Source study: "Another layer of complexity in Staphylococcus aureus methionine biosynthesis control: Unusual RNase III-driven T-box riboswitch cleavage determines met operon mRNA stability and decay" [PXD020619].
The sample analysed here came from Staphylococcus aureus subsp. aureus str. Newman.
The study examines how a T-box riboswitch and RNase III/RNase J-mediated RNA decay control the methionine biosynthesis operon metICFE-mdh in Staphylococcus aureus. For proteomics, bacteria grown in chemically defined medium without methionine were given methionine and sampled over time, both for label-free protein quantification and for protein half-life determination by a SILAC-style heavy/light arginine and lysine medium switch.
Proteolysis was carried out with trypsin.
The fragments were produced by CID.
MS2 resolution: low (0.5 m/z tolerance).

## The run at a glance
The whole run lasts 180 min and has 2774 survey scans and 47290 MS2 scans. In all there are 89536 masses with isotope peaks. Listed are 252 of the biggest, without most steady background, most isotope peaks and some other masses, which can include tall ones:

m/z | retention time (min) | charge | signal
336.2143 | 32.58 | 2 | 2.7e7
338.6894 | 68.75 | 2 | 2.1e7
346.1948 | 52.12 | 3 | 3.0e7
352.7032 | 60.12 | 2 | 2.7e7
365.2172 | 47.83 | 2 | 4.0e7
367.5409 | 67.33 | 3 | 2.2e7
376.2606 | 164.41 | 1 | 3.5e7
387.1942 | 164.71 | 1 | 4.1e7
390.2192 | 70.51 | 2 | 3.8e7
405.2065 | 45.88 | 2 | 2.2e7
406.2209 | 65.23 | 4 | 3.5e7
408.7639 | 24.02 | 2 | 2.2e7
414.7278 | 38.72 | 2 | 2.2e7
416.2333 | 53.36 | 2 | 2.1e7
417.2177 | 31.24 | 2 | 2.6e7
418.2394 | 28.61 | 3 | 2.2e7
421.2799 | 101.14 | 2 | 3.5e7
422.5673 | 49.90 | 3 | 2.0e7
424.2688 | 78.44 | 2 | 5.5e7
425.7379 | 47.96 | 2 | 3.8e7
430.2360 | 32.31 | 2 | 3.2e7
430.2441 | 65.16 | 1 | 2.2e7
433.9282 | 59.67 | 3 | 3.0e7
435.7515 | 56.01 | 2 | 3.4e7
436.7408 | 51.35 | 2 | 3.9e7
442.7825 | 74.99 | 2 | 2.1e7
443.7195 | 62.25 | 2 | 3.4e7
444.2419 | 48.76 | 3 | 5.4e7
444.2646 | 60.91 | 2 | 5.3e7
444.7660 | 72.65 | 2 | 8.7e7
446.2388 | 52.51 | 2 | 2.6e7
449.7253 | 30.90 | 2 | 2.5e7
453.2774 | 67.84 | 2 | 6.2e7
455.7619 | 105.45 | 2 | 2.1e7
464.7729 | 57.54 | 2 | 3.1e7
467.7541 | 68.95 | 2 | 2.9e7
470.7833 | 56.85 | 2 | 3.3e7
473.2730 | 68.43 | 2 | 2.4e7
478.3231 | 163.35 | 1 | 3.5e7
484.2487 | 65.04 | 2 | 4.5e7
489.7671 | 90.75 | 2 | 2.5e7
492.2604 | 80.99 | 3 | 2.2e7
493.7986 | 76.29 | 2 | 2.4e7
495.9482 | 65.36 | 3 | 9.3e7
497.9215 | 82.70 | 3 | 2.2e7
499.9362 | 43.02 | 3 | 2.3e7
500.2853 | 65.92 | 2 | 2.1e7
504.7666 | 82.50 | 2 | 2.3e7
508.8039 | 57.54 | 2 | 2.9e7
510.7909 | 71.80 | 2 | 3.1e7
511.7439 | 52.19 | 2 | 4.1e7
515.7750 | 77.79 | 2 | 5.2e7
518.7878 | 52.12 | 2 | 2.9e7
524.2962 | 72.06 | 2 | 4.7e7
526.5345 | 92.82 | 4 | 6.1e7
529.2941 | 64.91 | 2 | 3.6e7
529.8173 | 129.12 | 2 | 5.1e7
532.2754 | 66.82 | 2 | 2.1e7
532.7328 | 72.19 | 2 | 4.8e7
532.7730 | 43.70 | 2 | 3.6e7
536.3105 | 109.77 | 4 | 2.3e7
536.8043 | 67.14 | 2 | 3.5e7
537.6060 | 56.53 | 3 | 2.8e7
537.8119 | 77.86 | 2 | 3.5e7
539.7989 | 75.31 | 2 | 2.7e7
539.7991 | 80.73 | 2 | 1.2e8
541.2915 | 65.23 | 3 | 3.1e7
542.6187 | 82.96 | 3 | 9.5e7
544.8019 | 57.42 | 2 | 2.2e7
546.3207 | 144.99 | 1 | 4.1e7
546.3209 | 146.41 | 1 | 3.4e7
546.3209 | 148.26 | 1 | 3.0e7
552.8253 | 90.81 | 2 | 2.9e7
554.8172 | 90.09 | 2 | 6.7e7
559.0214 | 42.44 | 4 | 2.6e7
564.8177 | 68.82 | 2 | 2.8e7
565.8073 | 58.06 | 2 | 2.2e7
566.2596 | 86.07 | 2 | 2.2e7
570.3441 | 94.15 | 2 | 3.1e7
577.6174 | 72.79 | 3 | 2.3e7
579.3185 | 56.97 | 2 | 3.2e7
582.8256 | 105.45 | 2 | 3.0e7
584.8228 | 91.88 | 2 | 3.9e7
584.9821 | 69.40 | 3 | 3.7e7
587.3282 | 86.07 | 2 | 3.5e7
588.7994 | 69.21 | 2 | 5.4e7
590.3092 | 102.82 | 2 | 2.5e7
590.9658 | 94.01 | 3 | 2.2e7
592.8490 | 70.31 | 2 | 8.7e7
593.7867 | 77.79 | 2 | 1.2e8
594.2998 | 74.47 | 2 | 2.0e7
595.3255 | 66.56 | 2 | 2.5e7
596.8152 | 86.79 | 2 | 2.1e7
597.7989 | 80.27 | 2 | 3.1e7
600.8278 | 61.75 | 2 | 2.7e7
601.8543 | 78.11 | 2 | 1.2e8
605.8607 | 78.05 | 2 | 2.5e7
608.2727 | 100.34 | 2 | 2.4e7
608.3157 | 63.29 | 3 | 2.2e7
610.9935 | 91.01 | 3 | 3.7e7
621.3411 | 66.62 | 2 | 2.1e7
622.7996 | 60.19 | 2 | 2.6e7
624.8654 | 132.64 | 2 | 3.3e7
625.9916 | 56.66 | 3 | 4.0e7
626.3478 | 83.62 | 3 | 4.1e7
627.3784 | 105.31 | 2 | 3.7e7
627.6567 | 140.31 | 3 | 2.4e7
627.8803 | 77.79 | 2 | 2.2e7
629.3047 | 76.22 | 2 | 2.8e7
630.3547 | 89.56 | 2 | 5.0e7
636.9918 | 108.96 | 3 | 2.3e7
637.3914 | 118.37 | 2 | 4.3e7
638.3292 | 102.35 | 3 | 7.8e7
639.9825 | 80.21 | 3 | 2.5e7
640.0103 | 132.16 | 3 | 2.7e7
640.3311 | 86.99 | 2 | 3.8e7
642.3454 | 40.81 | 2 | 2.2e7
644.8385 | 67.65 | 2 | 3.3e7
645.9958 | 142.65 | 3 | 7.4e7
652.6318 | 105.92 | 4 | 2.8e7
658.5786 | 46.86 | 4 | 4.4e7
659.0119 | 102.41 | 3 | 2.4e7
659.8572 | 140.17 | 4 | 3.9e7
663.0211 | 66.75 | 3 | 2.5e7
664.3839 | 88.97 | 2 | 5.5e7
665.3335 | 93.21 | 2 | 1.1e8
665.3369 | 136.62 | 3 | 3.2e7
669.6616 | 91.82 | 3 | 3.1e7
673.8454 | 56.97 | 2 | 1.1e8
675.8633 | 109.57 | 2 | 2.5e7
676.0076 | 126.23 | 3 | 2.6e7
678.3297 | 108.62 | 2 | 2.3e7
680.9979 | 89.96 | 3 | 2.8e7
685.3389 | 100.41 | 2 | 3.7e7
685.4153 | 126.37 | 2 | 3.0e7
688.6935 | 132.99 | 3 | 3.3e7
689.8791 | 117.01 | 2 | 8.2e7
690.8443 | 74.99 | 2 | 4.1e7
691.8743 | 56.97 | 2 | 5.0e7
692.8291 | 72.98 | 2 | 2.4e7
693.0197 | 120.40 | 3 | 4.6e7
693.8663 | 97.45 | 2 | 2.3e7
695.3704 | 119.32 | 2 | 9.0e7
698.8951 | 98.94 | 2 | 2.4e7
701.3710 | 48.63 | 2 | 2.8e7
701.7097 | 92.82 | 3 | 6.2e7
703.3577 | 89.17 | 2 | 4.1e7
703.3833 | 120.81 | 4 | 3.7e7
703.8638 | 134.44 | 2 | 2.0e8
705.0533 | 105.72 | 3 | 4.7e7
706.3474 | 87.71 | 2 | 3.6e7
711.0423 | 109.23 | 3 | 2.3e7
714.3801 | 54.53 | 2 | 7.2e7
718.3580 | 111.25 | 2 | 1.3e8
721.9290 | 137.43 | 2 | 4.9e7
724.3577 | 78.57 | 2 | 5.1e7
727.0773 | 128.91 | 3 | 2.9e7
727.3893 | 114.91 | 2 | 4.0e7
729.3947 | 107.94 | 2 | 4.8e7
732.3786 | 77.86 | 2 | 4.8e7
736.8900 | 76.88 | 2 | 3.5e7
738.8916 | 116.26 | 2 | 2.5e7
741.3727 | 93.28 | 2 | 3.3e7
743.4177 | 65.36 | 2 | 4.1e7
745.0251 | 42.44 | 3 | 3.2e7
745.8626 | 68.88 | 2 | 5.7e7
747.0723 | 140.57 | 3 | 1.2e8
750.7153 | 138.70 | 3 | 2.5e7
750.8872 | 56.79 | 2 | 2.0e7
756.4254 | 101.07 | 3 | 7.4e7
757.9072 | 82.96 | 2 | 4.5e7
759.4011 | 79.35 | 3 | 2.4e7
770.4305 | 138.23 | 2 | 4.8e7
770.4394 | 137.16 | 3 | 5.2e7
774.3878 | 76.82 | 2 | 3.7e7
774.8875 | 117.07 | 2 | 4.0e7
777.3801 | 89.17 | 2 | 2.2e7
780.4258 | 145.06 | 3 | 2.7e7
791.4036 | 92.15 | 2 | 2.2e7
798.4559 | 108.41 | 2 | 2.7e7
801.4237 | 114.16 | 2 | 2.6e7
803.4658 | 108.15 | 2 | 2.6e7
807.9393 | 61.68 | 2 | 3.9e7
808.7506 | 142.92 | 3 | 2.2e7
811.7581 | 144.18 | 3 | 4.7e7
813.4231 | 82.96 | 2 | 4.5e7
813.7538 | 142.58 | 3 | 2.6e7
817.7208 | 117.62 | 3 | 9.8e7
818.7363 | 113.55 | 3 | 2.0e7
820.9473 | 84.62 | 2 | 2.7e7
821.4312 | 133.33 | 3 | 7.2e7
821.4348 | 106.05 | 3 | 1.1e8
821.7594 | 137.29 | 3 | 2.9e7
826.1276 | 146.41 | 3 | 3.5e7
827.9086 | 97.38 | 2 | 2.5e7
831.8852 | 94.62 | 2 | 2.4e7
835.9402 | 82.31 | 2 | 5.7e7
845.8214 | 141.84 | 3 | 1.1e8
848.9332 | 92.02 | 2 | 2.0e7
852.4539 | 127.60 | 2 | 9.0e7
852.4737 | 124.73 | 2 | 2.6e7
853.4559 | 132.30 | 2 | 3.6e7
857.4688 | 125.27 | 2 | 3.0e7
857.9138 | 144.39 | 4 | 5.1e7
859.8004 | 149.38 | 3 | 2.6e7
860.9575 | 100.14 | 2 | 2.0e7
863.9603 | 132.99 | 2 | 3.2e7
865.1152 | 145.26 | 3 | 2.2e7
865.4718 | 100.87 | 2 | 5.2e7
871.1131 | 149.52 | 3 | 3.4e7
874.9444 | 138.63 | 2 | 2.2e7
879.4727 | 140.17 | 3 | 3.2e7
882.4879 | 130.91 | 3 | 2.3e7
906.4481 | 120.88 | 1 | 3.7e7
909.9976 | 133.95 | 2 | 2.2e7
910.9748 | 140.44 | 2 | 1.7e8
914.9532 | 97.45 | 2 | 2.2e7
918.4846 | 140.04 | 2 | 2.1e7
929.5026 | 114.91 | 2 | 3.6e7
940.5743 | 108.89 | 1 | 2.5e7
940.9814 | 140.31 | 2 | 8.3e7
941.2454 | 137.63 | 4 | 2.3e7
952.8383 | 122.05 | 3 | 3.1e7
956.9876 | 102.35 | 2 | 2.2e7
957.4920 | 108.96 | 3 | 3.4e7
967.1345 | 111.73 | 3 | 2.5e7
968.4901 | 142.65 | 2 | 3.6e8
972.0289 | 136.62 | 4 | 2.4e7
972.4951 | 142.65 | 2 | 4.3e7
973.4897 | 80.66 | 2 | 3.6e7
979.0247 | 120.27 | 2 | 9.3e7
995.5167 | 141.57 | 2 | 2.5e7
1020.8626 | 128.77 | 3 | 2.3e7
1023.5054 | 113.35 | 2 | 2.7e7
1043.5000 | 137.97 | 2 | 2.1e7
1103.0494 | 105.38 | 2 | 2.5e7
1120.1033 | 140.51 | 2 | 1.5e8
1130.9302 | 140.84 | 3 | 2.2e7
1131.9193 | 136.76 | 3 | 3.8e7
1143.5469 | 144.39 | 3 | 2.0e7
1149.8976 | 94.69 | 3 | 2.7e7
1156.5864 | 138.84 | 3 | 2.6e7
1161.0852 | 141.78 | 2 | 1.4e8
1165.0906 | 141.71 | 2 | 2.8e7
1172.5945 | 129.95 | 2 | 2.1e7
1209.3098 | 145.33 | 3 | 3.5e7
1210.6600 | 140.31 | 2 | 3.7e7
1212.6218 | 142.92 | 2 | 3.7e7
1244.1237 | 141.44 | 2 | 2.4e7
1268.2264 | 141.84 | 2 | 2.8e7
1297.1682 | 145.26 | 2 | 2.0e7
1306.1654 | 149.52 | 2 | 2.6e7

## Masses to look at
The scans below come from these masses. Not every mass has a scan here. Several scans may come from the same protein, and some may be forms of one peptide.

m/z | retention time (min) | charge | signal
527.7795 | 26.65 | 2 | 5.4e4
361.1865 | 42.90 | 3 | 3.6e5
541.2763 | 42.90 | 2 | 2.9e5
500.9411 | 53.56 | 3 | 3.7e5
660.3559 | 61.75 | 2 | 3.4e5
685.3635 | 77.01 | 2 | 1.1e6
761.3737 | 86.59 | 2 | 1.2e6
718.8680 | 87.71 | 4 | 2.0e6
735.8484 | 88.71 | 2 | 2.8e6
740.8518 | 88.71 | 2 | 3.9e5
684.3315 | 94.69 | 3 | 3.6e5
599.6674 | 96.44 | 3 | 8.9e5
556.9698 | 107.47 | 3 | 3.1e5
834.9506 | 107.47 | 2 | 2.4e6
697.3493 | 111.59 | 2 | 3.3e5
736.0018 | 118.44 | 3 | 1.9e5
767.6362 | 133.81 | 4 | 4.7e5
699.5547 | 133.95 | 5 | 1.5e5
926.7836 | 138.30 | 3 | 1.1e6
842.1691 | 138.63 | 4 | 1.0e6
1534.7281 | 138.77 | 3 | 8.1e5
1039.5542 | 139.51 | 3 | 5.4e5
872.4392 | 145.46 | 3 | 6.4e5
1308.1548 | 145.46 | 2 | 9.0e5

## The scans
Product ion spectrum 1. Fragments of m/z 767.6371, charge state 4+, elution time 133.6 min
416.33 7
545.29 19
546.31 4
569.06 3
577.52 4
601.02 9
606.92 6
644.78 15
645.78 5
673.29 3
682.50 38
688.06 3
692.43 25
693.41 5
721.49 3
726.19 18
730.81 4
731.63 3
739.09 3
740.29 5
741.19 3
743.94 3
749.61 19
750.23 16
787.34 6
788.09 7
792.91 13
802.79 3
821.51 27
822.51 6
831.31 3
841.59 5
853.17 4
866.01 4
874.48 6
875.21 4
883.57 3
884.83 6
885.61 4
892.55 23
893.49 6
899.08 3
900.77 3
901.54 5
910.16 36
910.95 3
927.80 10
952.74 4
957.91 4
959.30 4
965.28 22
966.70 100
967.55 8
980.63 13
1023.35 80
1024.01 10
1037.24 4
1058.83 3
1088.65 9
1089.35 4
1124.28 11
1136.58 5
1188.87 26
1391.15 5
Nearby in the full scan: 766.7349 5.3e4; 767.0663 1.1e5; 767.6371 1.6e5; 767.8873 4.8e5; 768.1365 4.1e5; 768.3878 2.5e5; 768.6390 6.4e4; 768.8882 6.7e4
Shortlist:
1) TYIFGHKNPDTDAISSAIIMAEFEQLR: 99%
From: Probable manganese-dependent inorganic pyrophosphatase (ppaC, P65752)
Explained peaks: 416.33 [y_3]; 545.29 [y_4]; 546.31 [y_4 M+1]; 644.78 [b_18+++]; 682.50 [b_19+++]; 692.43 [y_5]; 693.41 [y_5 M+1]; 726.19 [b_20+++]; 730.81 [b_13++]; 792.91 [b_22+++]; 821.51 [y_6]; 822.51 [y_6 M+1]; 892.55 [y_7]; 893.49 [y_7 M+1]; 910.16 [b_17++]; 927.80 [b_25+++]; 965.28 [b_26+++]; 966.70 [b_18++]; 1023.35 [b_19++]; 1088.65 [b_20++]; 1124.28 [b_21++]; 1136.58 [y_9]; 1188.87 [b_22++]

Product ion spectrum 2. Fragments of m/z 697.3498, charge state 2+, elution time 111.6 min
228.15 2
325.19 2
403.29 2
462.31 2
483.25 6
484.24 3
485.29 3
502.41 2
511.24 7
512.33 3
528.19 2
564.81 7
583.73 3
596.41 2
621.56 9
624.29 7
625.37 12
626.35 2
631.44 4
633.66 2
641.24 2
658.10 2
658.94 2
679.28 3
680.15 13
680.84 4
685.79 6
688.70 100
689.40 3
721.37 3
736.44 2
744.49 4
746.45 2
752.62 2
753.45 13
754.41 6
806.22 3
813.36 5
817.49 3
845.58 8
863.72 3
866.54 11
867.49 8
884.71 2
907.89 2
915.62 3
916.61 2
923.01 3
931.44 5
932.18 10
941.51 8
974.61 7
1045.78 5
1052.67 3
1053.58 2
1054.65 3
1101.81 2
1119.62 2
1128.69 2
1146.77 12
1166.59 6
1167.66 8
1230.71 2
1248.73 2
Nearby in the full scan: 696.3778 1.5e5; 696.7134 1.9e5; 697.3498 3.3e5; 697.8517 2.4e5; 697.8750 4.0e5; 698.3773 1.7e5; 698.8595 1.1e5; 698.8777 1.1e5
Shortlist:
1) QVNWIQYWEK: 99%
From: Uncharacterized protein (NWMN_0526, A0A0H3K768)
Explained peaks: 228.15 [b_2]; 325.19 [b_3-NH3]; 462.31 [y_3]; 511.24 [b_4-NH3]; 512.33 [b_4-NH3 M+1]; 528.19 [b_4]; 625.37 [y_4]; 626.35 [y_4 M+1]; 688.70 [parent-H2O++]; 753.45 [y_5]; 754.41 [y_5 M+1]; 866.54 [y_6]; 1052.67 [y_7]; 1053.58 [y_7 M+1]; 1166.59 [y_8]

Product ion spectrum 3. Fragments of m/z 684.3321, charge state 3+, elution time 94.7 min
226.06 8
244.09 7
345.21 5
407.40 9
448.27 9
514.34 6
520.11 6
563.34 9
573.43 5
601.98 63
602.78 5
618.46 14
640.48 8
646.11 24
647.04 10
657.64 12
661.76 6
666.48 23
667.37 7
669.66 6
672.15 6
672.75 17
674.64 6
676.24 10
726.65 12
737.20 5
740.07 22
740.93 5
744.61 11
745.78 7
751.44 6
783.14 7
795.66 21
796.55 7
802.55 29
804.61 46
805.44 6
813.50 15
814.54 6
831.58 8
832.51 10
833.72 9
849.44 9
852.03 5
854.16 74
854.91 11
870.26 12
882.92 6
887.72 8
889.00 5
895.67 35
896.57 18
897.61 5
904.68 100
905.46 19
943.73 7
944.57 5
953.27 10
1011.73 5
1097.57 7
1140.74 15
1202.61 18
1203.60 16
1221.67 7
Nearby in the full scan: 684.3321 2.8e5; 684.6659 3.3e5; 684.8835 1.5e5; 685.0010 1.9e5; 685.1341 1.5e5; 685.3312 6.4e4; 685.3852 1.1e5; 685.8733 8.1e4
Shortlist:
1) DKTVEFEPYEHIDGMIK: 99%
From: Uncharacterized protein (NWMN_0530, A0A0H3KEM8)
Explained peaks: 226.06 [b_2-H2O]; 244.09 [b_2]; 345.21 [b_3]; 407.40 [y_7++]; 448.27 [y_4]; 563.34 [y_5]; 573.43 [b_5]; 601.98 [y_10++]; 646.11 [y_16+++]; 666.48 [y_11++]; 676.24 [y_6]; 740.07 [y_12++]; 802.55 [b_13++]; 804.61 [y_13++]; 813.50 [y_7]; 814.54 [y_7 M+1]; 832.51 [b_7-NH3]; 849.44 [b_7]; 854.16 [y_14++]; 904.68 [y_15++]; 953.27 [b_16++]; 1202.61 [y_10]; 1203.60 [y_10 M+1]

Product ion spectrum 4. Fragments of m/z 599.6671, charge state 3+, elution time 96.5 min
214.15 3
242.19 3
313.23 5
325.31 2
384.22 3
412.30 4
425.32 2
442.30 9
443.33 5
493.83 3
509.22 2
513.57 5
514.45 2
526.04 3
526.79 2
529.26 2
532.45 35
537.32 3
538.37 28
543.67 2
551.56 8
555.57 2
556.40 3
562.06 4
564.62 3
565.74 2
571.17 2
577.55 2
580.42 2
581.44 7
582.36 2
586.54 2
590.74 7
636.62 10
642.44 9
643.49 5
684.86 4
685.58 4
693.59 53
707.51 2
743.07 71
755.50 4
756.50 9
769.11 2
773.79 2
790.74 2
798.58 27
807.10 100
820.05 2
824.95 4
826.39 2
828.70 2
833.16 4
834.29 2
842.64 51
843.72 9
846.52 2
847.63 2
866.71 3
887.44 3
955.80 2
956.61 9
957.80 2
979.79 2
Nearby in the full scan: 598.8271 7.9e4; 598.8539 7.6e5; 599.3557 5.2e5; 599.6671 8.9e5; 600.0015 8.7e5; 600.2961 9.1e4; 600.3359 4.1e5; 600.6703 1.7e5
Shortlist:
1) IAQVNAVDLDEVLNRK: 99%
From: Probable manganese-dependent inorganic pyrophosphatase (ppaC, P65752)
Explained peaks: 313.23 [b_3]; 412.30 [b_4]; 493.83 [y_8++]; 532.45 [y_14-H2O+++]; 538.37 [y_14+++]; 551.56 [y_9++]; 636.62 [y_11++]; 693.59 [y_12++]; 743.07 [y_13++]; 807.10 [y_14++]; 842.64 [y_15++]

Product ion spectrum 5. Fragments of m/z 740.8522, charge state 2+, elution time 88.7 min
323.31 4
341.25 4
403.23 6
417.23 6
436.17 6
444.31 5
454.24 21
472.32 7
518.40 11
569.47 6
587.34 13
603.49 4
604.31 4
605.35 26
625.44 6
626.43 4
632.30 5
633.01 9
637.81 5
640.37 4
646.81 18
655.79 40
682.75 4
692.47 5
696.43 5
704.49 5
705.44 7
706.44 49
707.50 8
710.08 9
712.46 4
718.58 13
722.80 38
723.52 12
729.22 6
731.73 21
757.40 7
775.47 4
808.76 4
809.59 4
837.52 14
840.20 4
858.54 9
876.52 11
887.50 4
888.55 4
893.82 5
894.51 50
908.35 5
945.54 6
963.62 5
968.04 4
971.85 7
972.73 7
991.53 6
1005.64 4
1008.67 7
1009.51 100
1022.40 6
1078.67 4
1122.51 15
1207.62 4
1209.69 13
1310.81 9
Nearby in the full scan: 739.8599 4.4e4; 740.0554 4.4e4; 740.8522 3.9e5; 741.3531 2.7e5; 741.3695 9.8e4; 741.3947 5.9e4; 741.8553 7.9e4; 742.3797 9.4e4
Shortlist:
1) AVTSIDGMTSDFAR(+10): 99%
From: GMP synthase [glutamine-hydrolyzing] (guaA, A6QE71)
Explained peaks: 341.25 [b_4-H2O]; 403.23 [y_3]; 444.31 [a_5]; 454.24 [b_5-H2O]; 472.32 [b_5]; 518.40 [y_4]; 569.47 [b_6-H2O]; 587.34 [b_6 or y_5-H2O]; 605.35 [y_5]; 646.81 [y_12-H2O++]; 655.79 [y_12++]; 705.44 [y_13++]; 706.44 [y_6]; 707.50 [y_6 M+1]; 731.73 [parent-H2O++]; 757.40 [b_8-H2O]; 775.47 [b_8]; 837.52 [y_7]; 858.54 [b_9-H2O]; 876.52 [b_9]; 894.51 [y_8]; 945.54 [b_10-H2O]; 963.62 [b_10]; 991.53 [y_9-H2O]; 1009.51 [y_9]; 1078.67 [b_11]; 1122.51 [y_10]; 1207.62 [b_12-H2O]; 1209.69 [y_11]; 1310.81 [y_12]

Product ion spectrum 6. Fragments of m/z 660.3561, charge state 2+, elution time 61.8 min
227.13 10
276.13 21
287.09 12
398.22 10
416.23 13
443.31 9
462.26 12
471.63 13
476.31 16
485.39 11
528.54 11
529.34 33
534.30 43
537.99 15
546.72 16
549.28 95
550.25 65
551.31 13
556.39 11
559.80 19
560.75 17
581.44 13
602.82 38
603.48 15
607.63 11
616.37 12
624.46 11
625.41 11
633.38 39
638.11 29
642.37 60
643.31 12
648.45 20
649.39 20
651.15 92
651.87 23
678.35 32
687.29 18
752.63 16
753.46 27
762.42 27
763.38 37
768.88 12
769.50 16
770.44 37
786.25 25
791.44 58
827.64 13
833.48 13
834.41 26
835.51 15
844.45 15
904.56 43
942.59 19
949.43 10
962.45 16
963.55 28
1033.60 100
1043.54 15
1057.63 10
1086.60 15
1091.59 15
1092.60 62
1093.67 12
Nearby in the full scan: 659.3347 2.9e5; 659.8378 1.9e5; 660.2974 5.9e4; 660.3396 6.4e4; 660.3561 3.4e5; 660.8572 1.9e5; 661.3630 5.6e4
Shortlist:
1) (cam)-TKEIISDIESK: 80%
From: Uncharacterized protein (NWMN_1861, A0A0H3K9B0), if the peptide is right
Explained peaks: 398.22 [b_3-H2O]; 416.23 [b_3]; 476.31 [y_4]; 529.34 [b_4]; 581.44 [y_10++]; 624.46 [b_5-H2O]; 642.37 [b_5]; 643.31 [b_5 M+1]; 651.15 [parent-H2O++]; 678.35 [y_6]; 791.44 [y_7]; 844.45 [b_7]; 904.56 [y_8]; 1033.60 [y_9]; 1086.60 [b_9]

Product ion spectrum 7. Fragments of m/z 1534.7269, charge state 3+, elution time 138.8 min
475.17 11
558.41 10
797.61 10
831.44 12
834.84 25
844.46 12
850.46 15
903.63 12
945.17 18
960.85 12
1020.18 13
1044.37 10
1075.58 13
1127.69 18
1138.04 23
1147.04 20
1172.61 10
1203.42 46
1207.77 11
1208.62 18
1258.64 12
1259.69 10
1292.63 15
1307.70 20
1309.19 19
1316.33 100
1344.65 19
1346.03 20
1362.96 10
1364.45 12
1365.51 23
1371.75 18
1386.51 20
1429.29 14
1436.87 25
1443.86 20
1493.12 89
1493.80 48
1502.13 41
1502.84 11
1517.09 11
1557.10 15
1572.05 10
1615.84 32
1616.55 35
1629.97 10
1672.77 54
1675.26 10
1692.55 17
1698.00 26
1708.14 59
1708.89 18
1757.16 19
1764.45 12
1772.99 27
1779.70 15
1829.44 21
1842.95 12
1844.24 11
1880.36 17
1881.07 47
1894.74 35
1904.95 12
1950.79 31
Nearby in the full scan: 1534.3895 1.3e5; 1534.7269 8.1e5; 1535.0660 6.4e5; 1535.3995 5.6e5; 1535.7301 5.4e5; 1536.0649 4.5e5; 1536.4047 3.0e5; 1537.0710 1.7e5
Shortlist:
1) LSDEQENEIEALLDQENPELPRPVGN(deam)DIVHYSDYFEGAQK: 35%
2) LSDEQENEIEALLDQEN(deam)PELPRPVGNDIVHYSDYFEGAQK: 30%
3) LSDEQENEIEALLDQ(deam)ENPELPRPVGNDIVHYSDYFEGAQK: 10%
From: Phosphoglucosamine mutase (glmM, A6QJ02), if the peptide is right
Explained peaks (top candidate): 1044.37 [y_9]; 1203.42 [y_21++]; 1207.77 [y_10]; 1258.64 [b_11]; 1259.69 [b_11 M+1]; 1307.70 [y_23-H2O++]; 1316.33 [y_23++]; 1344.65 [y_11]; 1429.29 [y_25-H2O++]; 1502.13 [y_26++]; 1616.55 [y_28++]; 1629.97 [b_29++]; 1672.77 [y_29++]; 1708.14 [y_30++]; 1772.99 [y_31++]; 1779.70 [b_31++]; 1829.44 [y_32++]; 1881.07 [b_33++]; 1950.79 [y_34++]

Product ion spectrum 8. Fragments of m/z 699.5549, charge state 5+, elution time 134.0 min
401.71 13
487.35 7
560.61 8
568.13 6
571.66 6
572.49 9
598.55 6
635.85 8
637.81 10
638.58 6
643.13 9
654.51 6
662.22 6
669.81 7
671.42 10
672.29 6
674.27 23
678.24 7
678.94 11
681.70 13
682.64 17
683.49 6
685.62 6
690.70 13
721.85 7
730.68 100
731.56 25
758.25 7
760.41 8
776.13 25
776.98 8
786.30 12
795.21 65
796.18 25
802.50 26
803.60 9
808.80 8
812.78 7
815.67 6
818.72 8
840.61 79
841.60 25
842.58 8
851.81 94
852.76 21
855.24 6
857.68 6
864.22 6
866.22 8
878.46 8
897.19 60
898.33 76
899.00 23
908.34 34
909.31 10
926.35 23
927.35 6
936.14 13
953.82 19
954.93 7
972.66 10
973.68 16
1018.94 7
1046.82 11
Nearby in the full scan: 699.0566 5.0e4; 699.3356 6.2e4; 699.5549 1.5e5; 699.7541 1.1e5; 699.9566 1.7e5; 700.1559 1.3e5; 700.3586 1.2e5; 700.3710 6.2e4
Shortlist:
1) SHHNVGGLPEDMEFELIEPINTLFKDEVRK: 90%
From: GMP synthase [glutamine-hydrolyzing] (guaA, A6QE71)
Explained peaks: 401.71 [b_8++]; 572.49 [b_11++]; 637.81 [b_12++]; 730.68 [y_12++]; 776.13 [b_14++]; 795.21 [y_13++]; 802.50 [b_8]; 803.60 [b_8 M+1]; 840.61 [b_15++]; 851.81 [y_14++]; 897.19 [b_16++]; 898.33 [y_22+++]; 908.34 [y_15++]; 936.14 [y_23+++]; 953.82 [b_17++]; 972.66 [y_16++]

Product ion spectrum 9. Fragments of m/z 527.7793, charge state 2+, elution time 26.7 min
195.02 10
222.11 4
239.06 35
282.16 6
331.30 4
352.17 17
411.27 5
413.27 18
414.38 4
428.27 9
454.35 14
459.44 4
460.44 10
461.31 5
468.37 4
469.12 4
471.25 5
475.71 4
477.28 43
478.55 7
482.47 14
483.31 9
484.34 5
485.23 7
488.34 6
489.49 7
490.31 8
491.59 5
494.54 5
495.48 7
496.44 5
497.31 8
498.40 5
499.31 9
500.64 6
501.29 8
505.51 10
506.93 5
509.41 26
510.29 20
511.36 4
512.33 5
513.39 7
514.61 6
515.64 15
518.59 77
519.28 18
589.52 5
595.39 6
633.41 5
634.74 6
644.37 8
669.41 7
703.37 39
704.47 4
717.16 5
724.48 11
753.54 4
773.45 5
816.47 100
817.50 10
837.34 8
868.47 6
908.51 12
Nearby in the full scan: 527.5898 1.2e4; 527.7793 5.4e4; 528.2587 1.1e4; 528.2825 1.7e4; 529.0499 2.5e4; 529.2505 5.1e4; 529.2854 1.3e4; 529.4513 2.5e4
Shortlist:
1) THINEEIAK: 99%
From: Uncharacterized protein (NWMN_0526, A0A0H3K768)
Explained peaks: 239.06 [b_2]; 331.30 [y_3]; 352.17 [b_3]; 460.44 [y_4]; 477.28 [y_8++]; 518.59 [parent-H2O++]; 595.39 [b_5]; 703.37 [y_6]; 704.47 [y_6 M+1]; 724.48 [b_6]; 816.47 [y_7]; 817.50 [y_7 M+1]; 837.34 [b_7]; 908.51 [b_8]

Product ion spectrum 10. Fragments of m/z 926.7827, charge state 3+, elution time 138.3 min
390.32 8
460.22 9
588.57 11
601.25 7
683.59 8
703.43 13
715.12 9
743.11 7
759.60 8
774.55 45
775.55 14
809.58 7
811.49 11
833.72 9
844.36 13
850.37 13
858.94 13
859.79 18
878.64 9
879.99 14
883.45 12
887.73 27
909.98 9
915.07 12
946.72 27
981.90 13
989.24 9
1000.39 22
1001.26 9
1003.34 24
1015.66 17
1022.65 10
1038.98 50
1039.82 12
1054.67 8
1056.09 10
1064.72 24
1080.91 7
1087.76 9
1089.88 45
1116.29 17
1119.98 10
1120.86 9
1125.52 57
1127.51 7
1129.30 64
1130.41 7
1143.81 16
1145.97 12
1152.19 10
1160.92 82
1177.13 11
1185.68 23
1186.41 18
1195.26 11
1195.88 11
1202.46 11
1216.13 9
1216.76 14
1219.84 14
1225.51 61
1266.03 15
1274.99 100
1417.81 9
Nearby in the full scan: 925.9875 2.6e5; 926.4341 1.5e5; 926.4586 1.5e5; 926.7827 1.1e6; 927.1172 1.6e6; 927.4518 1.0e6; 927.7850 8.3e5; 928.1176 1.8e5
Shortlist:
1) VMVEAATDEDAERFAQQIADVVQDK: 99%
From: Phosphoglucosamine mutase (glmM, A6QJ02)
Explained peaks: 390.32 [y_3]; 588.57 [y_5]; 601.25 [b_6]; 703.43 [y_6]; 759.60 [y_13++]; 774.55 [y_7]; 775.55 [y_7 M+1]; 809.58 [b_15-H2O++]; 859.79 [y_15++]; 887.73 [y_8]; 946.72 [b_17++ or b_9]; 981.90 [y_17++]; 1003.34 [b_18++]; 1015.66 [y_9]; 1038.98 [b_19++ or y_18++]; 1080.91 [y_19-H2O++]; 1089.88 [y_19++]; 1125.52 [y_20++]; 1143.81 [y_10]; 1145.97 [b_21++]; 1160.92 [y_21++]; 1186.41 [b_22-H2O++]; 1195.26 [b_22++]; 1225.51 [y_22++]; 1274.99 [y_23++]; 1417.81 [b_13]

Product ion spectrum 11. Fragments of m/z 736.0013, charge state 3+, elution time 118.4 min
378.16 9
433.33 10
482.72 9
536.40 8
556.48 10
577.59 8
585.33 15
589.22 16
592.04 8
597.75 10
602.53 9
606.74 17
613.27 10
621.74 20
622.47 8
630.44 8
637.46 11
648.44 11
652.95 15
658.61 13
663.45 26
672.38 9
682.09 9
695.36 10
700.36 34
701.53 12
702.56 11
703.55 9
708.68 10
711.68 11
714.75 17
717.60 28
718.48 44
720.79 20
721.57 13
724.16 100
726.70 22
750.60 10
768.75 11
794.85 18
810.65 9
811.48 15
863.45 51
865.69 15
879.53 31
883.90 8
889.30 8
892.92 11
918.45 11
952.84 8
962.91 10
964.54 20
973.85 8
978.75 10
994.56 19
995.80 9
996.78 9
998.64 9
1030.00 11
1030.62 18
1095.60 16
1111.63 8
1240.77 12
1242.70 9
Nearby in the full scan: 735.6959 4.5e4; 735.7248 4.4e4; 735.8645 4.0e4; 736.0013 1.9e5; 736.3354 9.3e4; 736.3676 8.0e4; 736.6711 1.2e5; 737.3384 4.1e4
Shortlist:
1) QHQIENDVFTMYDYFQK: 99%
From: Uncharacterized protein (NWMN_0526, A0A0H3K768)
Explained peaks: 433.33 [b_7++]; 482.72 [b_8++]; 556.48 [b_9++]; 585.33 [y_4]; 672.38 [b_11++]; 700.36 [y_5]; 701.53 [y_5 M+1]; 811.48 [b_13++]; 863.45 [y_6]; 892.92 [b_14++]; 964.54 [b_8]; 994.56 [y_7]; 1030.62 [b_16++ or y_16-H2O++]; 1095.60 [y_8]; 1111.63 [b_9]; 1242.70 [y_9]

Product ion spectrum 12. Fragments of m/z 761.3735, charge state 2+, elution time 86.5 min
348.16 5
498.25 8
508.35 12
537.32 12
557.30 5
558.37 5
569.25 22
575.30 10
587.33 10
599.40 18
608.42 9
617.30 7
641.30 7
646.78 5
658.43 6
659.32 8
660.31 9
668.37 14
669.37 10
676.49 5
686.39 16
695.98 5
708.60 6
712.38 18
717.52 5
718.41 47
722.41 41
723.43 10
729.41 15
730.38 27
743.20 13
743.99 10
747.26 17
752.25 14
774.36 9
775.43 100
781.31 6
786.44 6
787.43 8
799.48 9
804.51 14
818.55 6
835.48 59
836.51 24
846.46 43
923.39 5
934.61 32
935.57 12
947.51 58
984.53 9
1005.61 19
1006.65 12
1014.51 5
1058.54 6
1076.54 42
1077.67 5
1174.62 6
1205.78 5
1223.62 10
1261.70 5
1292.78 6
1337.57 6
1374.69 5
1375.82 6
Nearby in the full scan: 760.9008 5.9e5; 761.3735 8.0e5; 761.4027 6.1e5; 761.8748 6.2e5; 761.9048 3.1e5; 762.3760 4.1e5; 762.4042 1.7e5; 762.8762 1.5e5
Shortlist:
1) IANFETAGPLC(cam)YR(+10): 99%
From: Probable manganese-dependent inorganic pyrophosphatase (ppaC, P65752)
Explained peaks: 348.16 [y_2]; 508.35 [y_3]; 557.30 [b_5-H2O]; 558.37 [b_5-NH3]; 575.30 [b_5]; 658.43 [b_6-H2O]; 659.32 [b_6-NH3]; 660.31 [y_11-H2O++]; 676.49 [b_6]; 695.98 [y_12-H2O++]; 718.41 [y_5]; 729.41 [b_7-H2O]; 730.38 [b_7-NH3]; 747.26 [b_7]; 752.25 [parent-H2O++]; 775.43 [y_6]; 786.44 [b_8-H2O]; 787.43 [b_8-NH3]; 804.51 [b_8]; 846.46 [y_7]; 947.51 [y_8]; 1014.51 [b_10]; 1058.54 [y_9-H2O]; 1076.54 [y_9]; 1077.67 [y_9 M+1]; 1174.62 [b_11]; 1223.62 [y_10]

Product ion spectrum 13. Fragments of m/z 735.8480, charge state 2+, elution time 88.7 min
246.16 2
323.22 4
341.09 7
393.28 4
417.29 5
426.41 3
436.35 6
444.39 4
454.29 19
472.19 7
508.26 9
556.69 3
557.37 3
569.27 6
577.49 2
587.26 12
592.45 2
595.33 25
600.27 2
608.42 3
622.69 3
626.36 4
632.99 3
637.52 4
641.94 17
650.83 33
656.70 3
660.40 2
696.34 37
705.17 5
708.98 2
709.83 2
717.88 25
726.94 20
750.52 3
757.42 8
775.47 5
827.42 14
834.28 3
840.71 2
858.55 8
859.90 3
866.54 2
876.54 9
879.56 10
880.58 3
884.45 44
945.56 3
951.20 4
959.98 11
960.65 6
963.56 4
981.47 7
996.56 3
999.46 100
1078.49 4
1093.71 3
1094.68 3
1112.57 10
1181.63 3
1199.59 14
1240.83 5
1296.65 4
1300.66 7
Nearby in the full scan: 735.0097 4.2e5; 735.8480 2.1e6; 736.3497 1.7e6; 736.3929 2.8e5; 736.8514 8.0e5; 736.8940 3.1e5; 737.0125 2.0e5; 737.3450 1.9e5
Compared with scan 5, the neutral mass is about 10.01 Da lighter. Shared peaks include that scan's b_5, b_8, b_9, b_10 and b_11. Shifted by that mass: scan 5's y_3 to 393.28, y_4 to 508.26, y_5 to 595.33, y_6 to 696.34, y_7 to 827.42.
Shortlist:
1) AVTSIDGMTSDFAR: 99%
From: GMP synthase [glutamine-hydrolyzing] (guaA, A6QE71)
Explained peaks: 246.16 [y_2]; 393.28 [y_3]; 444.39 [a_5]; 454.29 [b_5-H2O]; 472.19 [b_5]; 508.26 [y_4]; 569.27 [b_6-H2O]; 587.26 [b_6]; 595.33 [y_5]; 626.36 [b_7-H2O]; 641.94 [y_12-H2O++]; 650.83 [y_12++]; 696.34 [y_6]; 726.94 [parent-H2O++]; 757.42 [b_8-H2O]; 775.47 [b_8]; 827.42 [y_7]; 858.55 [b_9-H2O]; 876.54 [b_9]; 884.45 [y_8]; 945.56 [b_10-H2O]; 963.56 [b_10]; 981.47 [y_9-H2O]; 999.46 [y_9]; 1078.49 [b_11]; 1112.57 [y_10]; 1181.63 [y_11-H2O]; 1199.59 [y_11]; 1296.65 [b_13]; 1300.66 [y_12]

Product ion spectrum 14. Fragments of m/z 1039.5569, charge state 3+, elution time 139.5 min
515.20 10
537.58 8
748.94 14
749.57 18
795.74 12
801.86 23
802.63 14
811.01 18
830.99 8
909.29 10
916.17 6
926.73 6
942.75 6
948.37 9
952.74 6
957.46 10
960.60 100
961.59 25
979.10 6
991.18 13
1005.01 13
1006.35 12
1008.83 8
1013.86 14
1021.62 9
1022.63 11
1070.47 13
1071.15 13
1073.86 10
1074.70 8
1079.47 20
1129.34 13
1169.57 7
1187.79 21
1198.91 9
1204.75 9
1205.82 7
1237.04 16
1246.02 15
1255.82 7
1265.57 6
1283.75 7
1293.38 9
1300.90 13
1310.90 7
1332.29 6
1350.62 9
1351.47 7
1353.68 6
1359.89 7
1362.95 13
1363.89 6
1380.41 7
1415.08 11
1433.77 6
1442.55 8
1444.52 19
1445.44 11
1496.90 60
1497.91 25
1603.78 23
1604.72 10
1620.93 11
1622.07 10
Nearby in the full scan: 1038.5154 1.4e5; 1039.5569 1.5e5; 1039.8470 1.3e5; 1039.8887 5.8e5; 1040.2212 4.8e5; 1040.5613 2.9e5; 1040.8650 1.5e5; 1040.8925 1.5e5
Shortlist:
1) QC(cam)QDISQYIENKIPVINIPVGYVANLK: 99%
From: Uncharacterized protein (NWMN_0526, A0A0H3K768)
Explained peaks: 515.20 [b_4-NH3]; 537.58 [y_10++]; 748.94 [y_14++]; 811.01 [b_13++]; 909.29 [b_15++]; 926.73 [y_17++]; 942.75 [y_9-H2O]; 960.60 [y_9]; 961.59 [y_9 M+1]; 991.18 [y_18++]; 1022.63 [b_17++]; 1073.86 [y_10]; 1074.70 [y_10 M+1]; 1079.47 [b_18++]; 1129.34 [y_20++]; 1187.79 [y_11]; 1237.04 [y_22++]; 1265.57 [b_10]; 1283.75 [y_12-NH3]; 1293.38 [y_23++]; 1300.90 [y_12]; 1350.62 [y_24++]; 1415.08 [y_25++]; 1496.90 [y_14]; 1497.91 [y_14 M+1]; 1620.93 [b_13]; 1622.07 [b_13 M+1]

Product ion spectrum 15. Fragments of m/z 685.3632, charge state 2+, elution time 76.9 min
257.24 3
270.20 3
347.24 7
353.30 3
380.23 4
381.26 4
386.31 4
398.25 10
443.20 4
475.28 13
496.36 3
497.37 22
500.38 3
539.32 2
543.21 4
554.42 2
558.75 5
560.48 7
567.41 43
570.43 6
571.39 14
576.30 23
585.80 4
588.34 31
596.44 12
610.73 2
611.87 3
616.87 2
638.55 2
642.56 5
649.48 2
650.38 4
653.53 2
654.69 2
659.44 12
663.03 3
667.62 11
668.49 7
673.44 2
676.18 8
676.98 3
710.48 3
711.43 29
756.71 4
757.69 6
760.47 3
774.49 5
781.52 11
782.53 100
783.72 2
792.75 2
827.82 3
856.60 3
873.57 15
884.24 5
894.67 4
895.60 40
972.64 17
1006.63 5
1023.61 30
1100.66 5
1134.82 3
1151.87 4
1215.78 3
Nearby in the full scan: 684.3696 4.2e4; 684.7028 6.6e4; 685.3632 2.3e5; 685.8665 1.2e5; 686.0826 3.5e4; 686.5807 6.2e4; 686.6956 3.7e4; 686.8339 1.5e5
Shortlist:
1) FAQQIADVVQDK(+8): 99%
From: Phosphoglucosamine mutase (glmM, A6QJ02)
Explained peaks: 270.20 [y_2]; 347.24 [b_3]; 380.23 [y_3-H2O]; 381.26 [y_3-NH3]; 398.25 [y_3]; 475.28 [b_4]; 497.37 [y_4]; 560.48 [a_5]; 567.41 [y_10-H2O++]; 570.43 [b_5-H2O]; 571.39 [b_5-NH3]; 576.30 [y_10++]; 588.34 [b_5]; 596.44 [y_5]; 611.87 [y_11++]; 659.44 [b_6]; 676.18 [parent-H2O++]; 711.43 [y_6]; 774.49 [b_7]; 782.53 [y_7]; 783.72 [y_7 M+1]; 873.57 [b_8]; 895.60 [y_8]; 972.64 [b_9]; 1006.63 [y_9-NH3]; 1023.61 [y_9]; 1100.66 [b_10]; 1215.78 [b_11]

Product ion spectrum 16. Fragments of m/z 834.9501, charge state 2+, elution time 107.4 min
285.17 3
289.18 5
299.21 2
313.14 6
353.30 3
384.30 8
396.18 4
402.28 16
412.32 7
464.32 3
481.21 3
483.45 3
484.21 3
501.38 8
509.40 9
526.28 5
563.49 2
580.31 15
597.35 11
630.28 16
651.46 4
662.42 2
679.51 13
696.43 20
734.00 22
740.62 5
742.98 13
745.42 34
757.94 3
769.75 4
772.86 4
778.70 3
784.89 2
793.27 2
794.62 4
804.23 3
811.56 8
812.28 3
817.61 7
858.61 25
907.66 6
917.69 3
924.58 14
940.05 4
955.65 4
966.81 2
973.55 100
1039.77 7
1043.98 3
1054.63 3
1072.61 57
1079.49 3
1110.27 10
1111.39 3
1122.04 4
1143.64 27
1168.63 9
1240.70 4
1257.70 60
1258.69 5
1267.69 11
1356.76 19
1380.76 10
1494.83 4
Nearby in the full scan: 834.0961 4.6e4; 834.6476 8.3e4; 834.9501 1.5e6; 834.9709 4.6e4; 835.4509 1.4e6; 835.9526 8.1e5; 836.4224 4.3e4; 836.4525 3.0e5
Compared with scan 4, this peptide measures about 128.09 Da lighter. The peaks in common include that scan's b_3 and b_4. Shifted by that mass, divided by the ion's charge: that scan's y_14++ to 742.98 (y_13++ here).
Shortlist:
1) IAQVNAVDLDEVLNR: 99%
From: Probable manganese-dependent inorganic pyrophosphatase (ppaC, P65752)
Explained peaks: 285.17 [a_3]; 289.18 [y_2]; 313.14 [b_3]; 402.28 [y_3]; 412.32 [b_4]; 501.38 [y_4]; 509.40 [b_5-NH3]; 526.28 [b_5]; 580.31 [b_6-NH3]; 597.35 [b_6]; 630.28 [y_5]; 696.43 [b_7]; 734.00 [y_13-H2O++]; 742.98 [y_13++]; 745.42 [y_6]; 811.56 [b_8]; 858.61 [y_7]; 907.66 [b_9-NH3]; 924.58 [b_9]; 955.65 [y_8-H2O]; 973.55 [y_8]; 1054.63 [y_9-H2O]; 1072.61 [y_9]; 1143.64 [y_10]; 1168.63 [b_11]; 1240.70 [y_11-NH3]; 1257.70 [y_11]; 1258.69 [y_11 M+1]; 1267.69 [b_12]; 1356.76 [y_12]; 1380.76 [b_13]; 1494.83 [b_14]

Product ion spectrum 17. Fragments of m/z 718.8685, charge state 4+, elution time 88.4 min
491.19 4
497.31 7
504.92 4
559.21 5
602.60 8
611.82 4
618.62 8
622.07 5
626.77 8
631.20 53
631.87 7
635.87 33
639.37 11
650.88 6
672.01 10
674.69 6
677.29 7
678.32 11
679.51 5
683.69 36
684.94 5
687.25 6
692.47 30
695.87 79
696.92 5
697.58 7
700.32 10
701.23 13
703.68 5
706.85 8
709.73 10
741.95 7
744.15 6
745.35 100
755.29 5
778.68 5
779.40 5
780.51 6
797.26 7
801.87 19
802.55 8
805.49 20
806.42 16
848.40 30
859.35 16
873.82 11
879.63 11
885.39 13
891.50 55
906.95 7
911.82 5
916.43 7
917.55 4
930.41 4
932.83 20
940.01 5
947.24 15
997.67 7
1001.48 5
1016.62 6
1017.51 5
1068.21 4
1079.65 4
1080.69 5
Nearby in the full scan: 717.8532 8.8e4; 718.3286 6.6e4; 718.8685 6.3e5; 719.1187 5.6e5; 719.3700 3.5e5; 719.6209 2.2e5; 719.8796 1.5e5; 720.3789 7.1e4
Shortlist:
1) HVLVIFPHPDDETFSSAGTLASYIQK: 85%
From: a variant or close relative of Uncharacterized protein (NWMN_0530, A0A0H3KEM8)
Explained peaks: 635.87 [b_11++]; 678.32 [y_13-H2O++]; 687.25 [y_13++]; 709.73 [b_6 or y_6]; 859.35 [b_15-H2O++ or y_16++]; 947.24 [b_17++]

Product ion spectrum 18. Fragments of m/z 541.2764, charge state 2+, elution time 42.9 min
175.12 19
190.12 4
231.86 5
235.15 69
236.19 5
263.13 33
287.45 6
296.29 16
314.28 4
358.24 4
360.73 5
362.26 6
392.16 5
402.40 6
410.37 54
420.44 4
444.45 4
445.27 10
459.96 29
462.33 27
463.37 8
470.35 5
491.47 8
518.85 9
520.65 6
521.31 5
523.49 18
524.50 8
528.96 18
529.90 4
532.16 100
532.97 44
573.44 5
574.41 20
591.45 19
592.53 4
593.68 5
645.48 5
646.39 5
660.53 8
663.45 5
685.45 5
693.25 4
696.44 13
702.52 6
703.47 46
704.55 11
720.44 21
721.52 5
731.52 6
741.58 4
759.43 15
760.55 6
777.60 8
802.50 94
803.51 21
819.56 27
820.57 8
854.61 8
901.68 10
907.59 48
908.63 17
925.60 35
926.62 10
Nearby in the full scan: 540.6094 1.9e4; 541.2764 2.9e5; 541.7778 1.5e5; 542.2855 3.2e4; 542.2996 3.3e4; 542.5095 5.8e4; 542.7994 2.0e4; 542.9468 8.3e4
Shortlist:
1) YVVEEMRR: 99%
From: Phosphoglucosamine mutase (glmM, A6QJ02)
Explained peaks: 175.12 [y_1]; 235.15 [a_2]; 263.13 [b_2]; 296.29 [y_4++]; 314.28 [y_2-NH3]; 360.73 [y_5++]; 362.26 [b_3]; 410.37 [y_6++]; 444.45 [y_3-H2O]; 445.27 [y_3-NH3 or b_7-H2O++]; 459.96 [y_7++]; 462.33 [y_3]; 491.47 [b_4]; 532.16 [parent-H2O++]; 573.44 [y_4-H2O]; 574.41 [y_4-NH3]; 591.45 [y_4]; 592.53 [y_4 M+1]; 702.52 [y_5-H2O]; 720.44 [y_5]; 721.52 [y_5 M+1]; 819.56 [y_6]; 820.57 [y_6 M+1]; 907.59 [b_7]; 908.63 [b_7 M+1]

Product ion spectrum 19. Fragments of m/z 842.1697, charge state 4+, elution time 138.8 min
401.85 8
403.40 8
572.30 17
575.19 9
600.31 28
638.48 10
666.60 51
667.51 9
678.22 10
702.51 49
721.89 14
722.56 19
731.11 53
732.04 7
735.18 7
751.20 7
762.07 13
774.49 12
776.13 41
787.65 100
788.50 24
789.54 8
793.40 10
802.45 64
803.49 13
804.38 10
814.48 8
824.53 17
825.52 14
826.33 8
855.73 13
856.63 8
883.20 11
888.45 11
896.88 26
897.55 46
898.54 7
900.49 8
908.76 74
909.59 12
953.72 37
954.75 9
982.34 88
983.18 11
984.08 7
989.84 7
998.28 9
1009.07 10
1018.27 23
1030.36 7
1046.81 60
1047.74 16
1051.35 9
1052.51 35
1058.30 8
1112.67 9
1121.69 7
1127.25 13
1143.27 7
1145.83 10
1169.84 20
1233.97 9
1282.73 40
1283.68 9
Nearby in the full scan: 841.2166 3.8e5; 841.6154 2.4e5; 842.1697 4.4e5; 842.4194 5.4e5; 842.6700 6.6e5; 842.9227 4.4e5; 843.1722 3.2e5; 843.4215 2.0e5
Against scan 8, the neutral mass is about 128.09 Da lighter. Shared peaks include scan 8's b_8, b_8++, b_11++, b_14++, b_16++ and b_17++. Shifted by that mass, divided by the ion's charge: scan 8's y_12++ to 666.60 (y_11++ here), y_13++ to 731.11 (y_12++ here), y_14++ to 787.65 (y_13++ here), y_16++ to 908.76 (y_15++ here), y_22+++ to 855.73 (y_21+++ here).
Shortlist:
1) SHHNVGGLPEDMEFELIEPINTLFKDEVR: 99%
From: GMP synthase [glutamine-hydrolyzing] (guaA, A6QE71)
Explained peaks: 401.85 [b_8++]; 403.40 [y_3]; 572.30 [b_11++]; 575.19 [b_5]; 666.60 [y_11++]; 702.51 [b_13++]; 731.11 [y_12++]; 776.13 [b_14++]; 787.65 [y_13++]; 793.40 [y_6]; 802.45 [b_8]; 803.49 [b_8 M+1]; 855.73 [y_21+++]; 896.88 [b_16++]; 908.76 [y_15++]; 953.72 [b_17++]; 982.34 [y_16++]; 1009.07 [b_18-H2O++]; 1018.27 [b_18++]; 1046.81 [y_17++]; 1121.69 [y_9]; 1143.27 [b_11]; 1169.84 [y_19++]; 1233.97 [y_20++]; 1282.73 [y_21++]

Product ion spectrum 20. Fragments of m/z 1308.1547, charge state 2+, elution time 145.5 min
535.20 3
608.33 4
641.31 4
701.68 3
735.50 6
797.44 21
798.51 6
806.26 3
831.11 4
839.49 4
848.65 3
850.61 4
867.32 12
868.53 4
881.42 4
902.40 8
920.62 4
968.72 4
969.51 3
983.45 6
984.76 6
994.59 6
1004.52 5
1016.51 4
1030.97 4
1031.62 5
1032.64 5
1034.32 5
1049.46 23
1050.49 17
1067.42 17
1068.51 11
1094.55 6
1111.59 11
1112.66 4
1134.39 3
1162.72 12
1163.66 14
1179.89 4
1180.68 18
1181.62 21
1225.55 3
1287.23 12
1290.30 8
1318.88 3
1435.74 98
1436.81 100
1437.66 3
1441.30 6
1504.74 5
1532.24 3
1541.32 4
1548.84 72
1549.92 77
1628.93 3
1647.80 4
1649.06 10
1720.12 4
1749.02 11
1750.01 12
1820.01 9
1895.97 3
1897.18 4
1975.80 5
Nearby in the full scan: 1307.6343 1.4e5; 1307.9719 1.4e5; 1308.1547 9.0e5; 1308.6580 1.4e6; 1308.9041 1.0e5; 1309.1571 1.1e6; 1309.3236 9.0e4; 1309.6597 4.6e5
Shortlist:
1) EIWQYFTVLPNIQSVGVMGDYR: 98%
From: GMP synthase [glutamine-hydrolyzing] (guaA, A6QE71)
Explained peaks: 641.31 [y_5]; 797.44 [y_7]; 798.51 [y_7 M+1]; 839.49 [a_6]; 867.32 [b_6]; 983.45 [y_9]; 1049.46 [b_8-H2O]; 1067.42 [b_8]; 1068.51 [b_8 M+1]; 1094.55 [y_10-NH3]; 1111.59 [y_10]; 1112.66 [y_10 M+1]; 1162.72 [b_9-H2O]; 1163.66 [b_9-NH3]; 1180.68 [b_9]; 1435.74 [y_13]; 1436.81 [y_13 M+1]; 1504.74 [b_12]; 1548.84 [y_14]; 1549.92 [y_14 M+1]; 1647.80 [y_15]; 1749.02 [y_16]; 1750.01 [y_16 M+1]; 1895.97 [y_17]

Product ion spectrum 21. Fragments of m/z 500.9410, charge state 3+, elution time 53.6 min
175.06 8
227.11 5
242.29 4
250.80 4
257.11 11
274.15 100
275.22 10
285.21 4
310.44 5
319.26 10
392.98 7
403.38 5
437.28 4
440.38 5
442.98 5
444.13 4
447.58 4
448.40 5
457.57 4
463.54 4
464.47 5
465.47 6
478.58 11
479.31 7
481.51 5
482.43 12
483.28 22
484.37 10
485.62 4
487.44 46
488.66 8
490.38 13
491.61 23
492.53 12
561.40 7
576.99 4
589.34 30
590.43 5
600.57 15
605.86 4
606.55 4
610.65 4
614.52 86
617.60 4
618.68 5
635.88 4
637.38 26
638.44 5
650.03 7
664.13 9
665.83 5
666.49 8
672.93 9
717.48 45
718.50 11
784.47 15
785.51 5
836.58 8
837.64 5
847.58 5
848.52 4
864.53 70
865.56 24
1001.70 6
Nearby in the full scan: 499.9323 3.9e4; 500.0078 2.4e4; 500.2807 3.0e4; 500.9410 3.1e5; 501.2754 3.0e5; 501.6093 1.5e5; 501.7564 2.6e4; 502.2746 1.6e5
Shortlist:
1) RIYGVQFHPEVR: 99%
From: GMP synthase [glutamine-hydrolyzing] (guaA, A6QE71)
Explained peaks: 242.29 [a_2]; 257.11 [y_2-NH3]; 274.15 [y_2]; 319.26 [y_5++]; 392.98 [y_6++]; 403.38 [y_3]; 483.28 [y_4-NH3]; 490.38 [b_4]; 561.40 [a_5]; 589.34 [b_5]; 590.43 [b_5 M+1]; 614.52 [b_10++]; 637.38 [y_5]; 638.44 [y_5 M+1]; 664.13 [b_11++ or y_11-H2O++]; 672.93 [y_11++]; 717.48 [b_6]; 718.50 [b_6 M+1]; 784.47 [y_6]; 785.51 [y_6 M+1]; 864.53 [b_7]; 865.56 [b_7 M+1]; 1001.70 [b_8]

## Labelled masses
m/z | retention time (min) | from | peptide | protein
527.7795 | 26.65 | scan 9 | THINEEIAK | Uncharacterized protein (A0A0H3K768)
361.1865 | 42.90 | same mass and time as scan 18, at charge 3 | YVVEEMRR | glmM
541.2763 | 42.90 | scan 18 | YVVEEMRR | glmM
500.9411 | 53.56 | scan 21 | RIYGVQFHPEVR | guaA
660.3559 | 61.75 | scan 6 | (cam)-TKEIISDIESK (uncertain) | Uncharacterized protein (A0A0H3K9B0), if the peptide is right
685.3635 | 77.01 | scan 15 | FAQQIADVVQDK(+8) | glmM
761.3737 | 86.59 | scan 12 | IANFETAGPLC(cam)YR(+10) | ppaC
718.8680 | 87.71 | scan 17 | HVLVIFPHPDDETFSSAGTLASYIQK | a variant or close relative of Uncharacterized protein (A0A0H3KEM8)
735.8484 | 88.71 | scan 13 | AVTSIDGMTSDFAR | guaA
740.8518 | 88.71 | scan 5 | AVTSIDGMTSDFAR(+10) | guaA
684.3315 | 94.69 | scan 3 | DKTVEFEPYEHIDGMIK | Uncharacterized protein (A0A0H3KEM8)
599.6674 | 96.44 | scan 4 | IAQVNAVDLDEVLNRK | ppaC
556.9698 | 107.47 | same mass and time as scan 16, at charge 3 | IAQVNAVDLDEVLNR | ppaC
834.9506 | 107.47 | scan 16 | IAQVNAVDLDEVLNR | ppaC
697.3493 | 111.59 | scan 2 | QVNWIQYWEK | Uncharacterized protein (A0A0H3K768)
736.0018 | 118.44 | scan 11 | QHQIENDVFTMYDYFQK | Uncharacterized protein (A0A0H3K768)
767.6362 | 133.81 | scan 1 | TYIFGHKNPDTDAISSAIIMAEFEQLR | ppaC
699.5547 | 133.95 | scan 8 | SHHNVGGLPEDMEFELIEPINTLFKDEVRK | guaA
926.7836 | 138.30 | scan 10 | VMVEAATDEDAERFAQQIADVVQDK | glmM
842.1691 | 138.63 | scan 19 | SHHNVGGLPEDMEFELIEPINTLFKDEVR | guaA
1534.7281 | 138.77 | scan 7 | LSDEQENEIEALLDQENPELPRPVGN(deam)DIVHYSDYFEGAQK (only a guess) | glmM, if the peptide is right
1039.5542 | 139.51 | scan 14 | QC(cam)QDISQYIENKIPVINIPVGYVANLK | Uncharacterized protein (A0A0H3K768)
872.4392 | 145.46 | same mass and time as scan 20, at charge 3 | EIWQYFTVLPNIQSVGVMGDYR | guaA
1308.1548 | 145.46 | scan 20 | EIWQYFTVLPNIQSVGVMGDYR | guaA

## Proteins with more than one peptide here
- Scans 1, 4, 12 and 16: 4 peptides of Probable manganese-dependent inorganic pyrophosphatase (ppaC, P65752). These scans cover residues 4-30, 100-112 and 216-231 of its 309 residues.
- Scans 2, 9, 11 and 14: 4 peptides of Uncharacterized protein (NWMN_0526, A0A0H3K768). These scans cover residues 51-67, 76-85, 281-307 and 383-391 of its 490 residues.
- Scans 3 and 17: 2 peptides of Uncharacterized protein (NWMN_0530, A0A0H3KEM8) or of its close relatives.
- Scans 5, 8, 13, 19, 20 and 21: 5 peptides of GMP synthase [glutamine-hydrolyzing] (guaA, A6QE71). These scans cover residues 165-176, 345-374, 431-452 and 462-475 of its 513 residues.
- Scans 10, 15 and 18: 3 peptides of Phosphoglucosamine mutase (glmM, A6QJ02). These scans cover residues 312-319 and 422-446 of its 451 residues. Scan 7 may belong here too.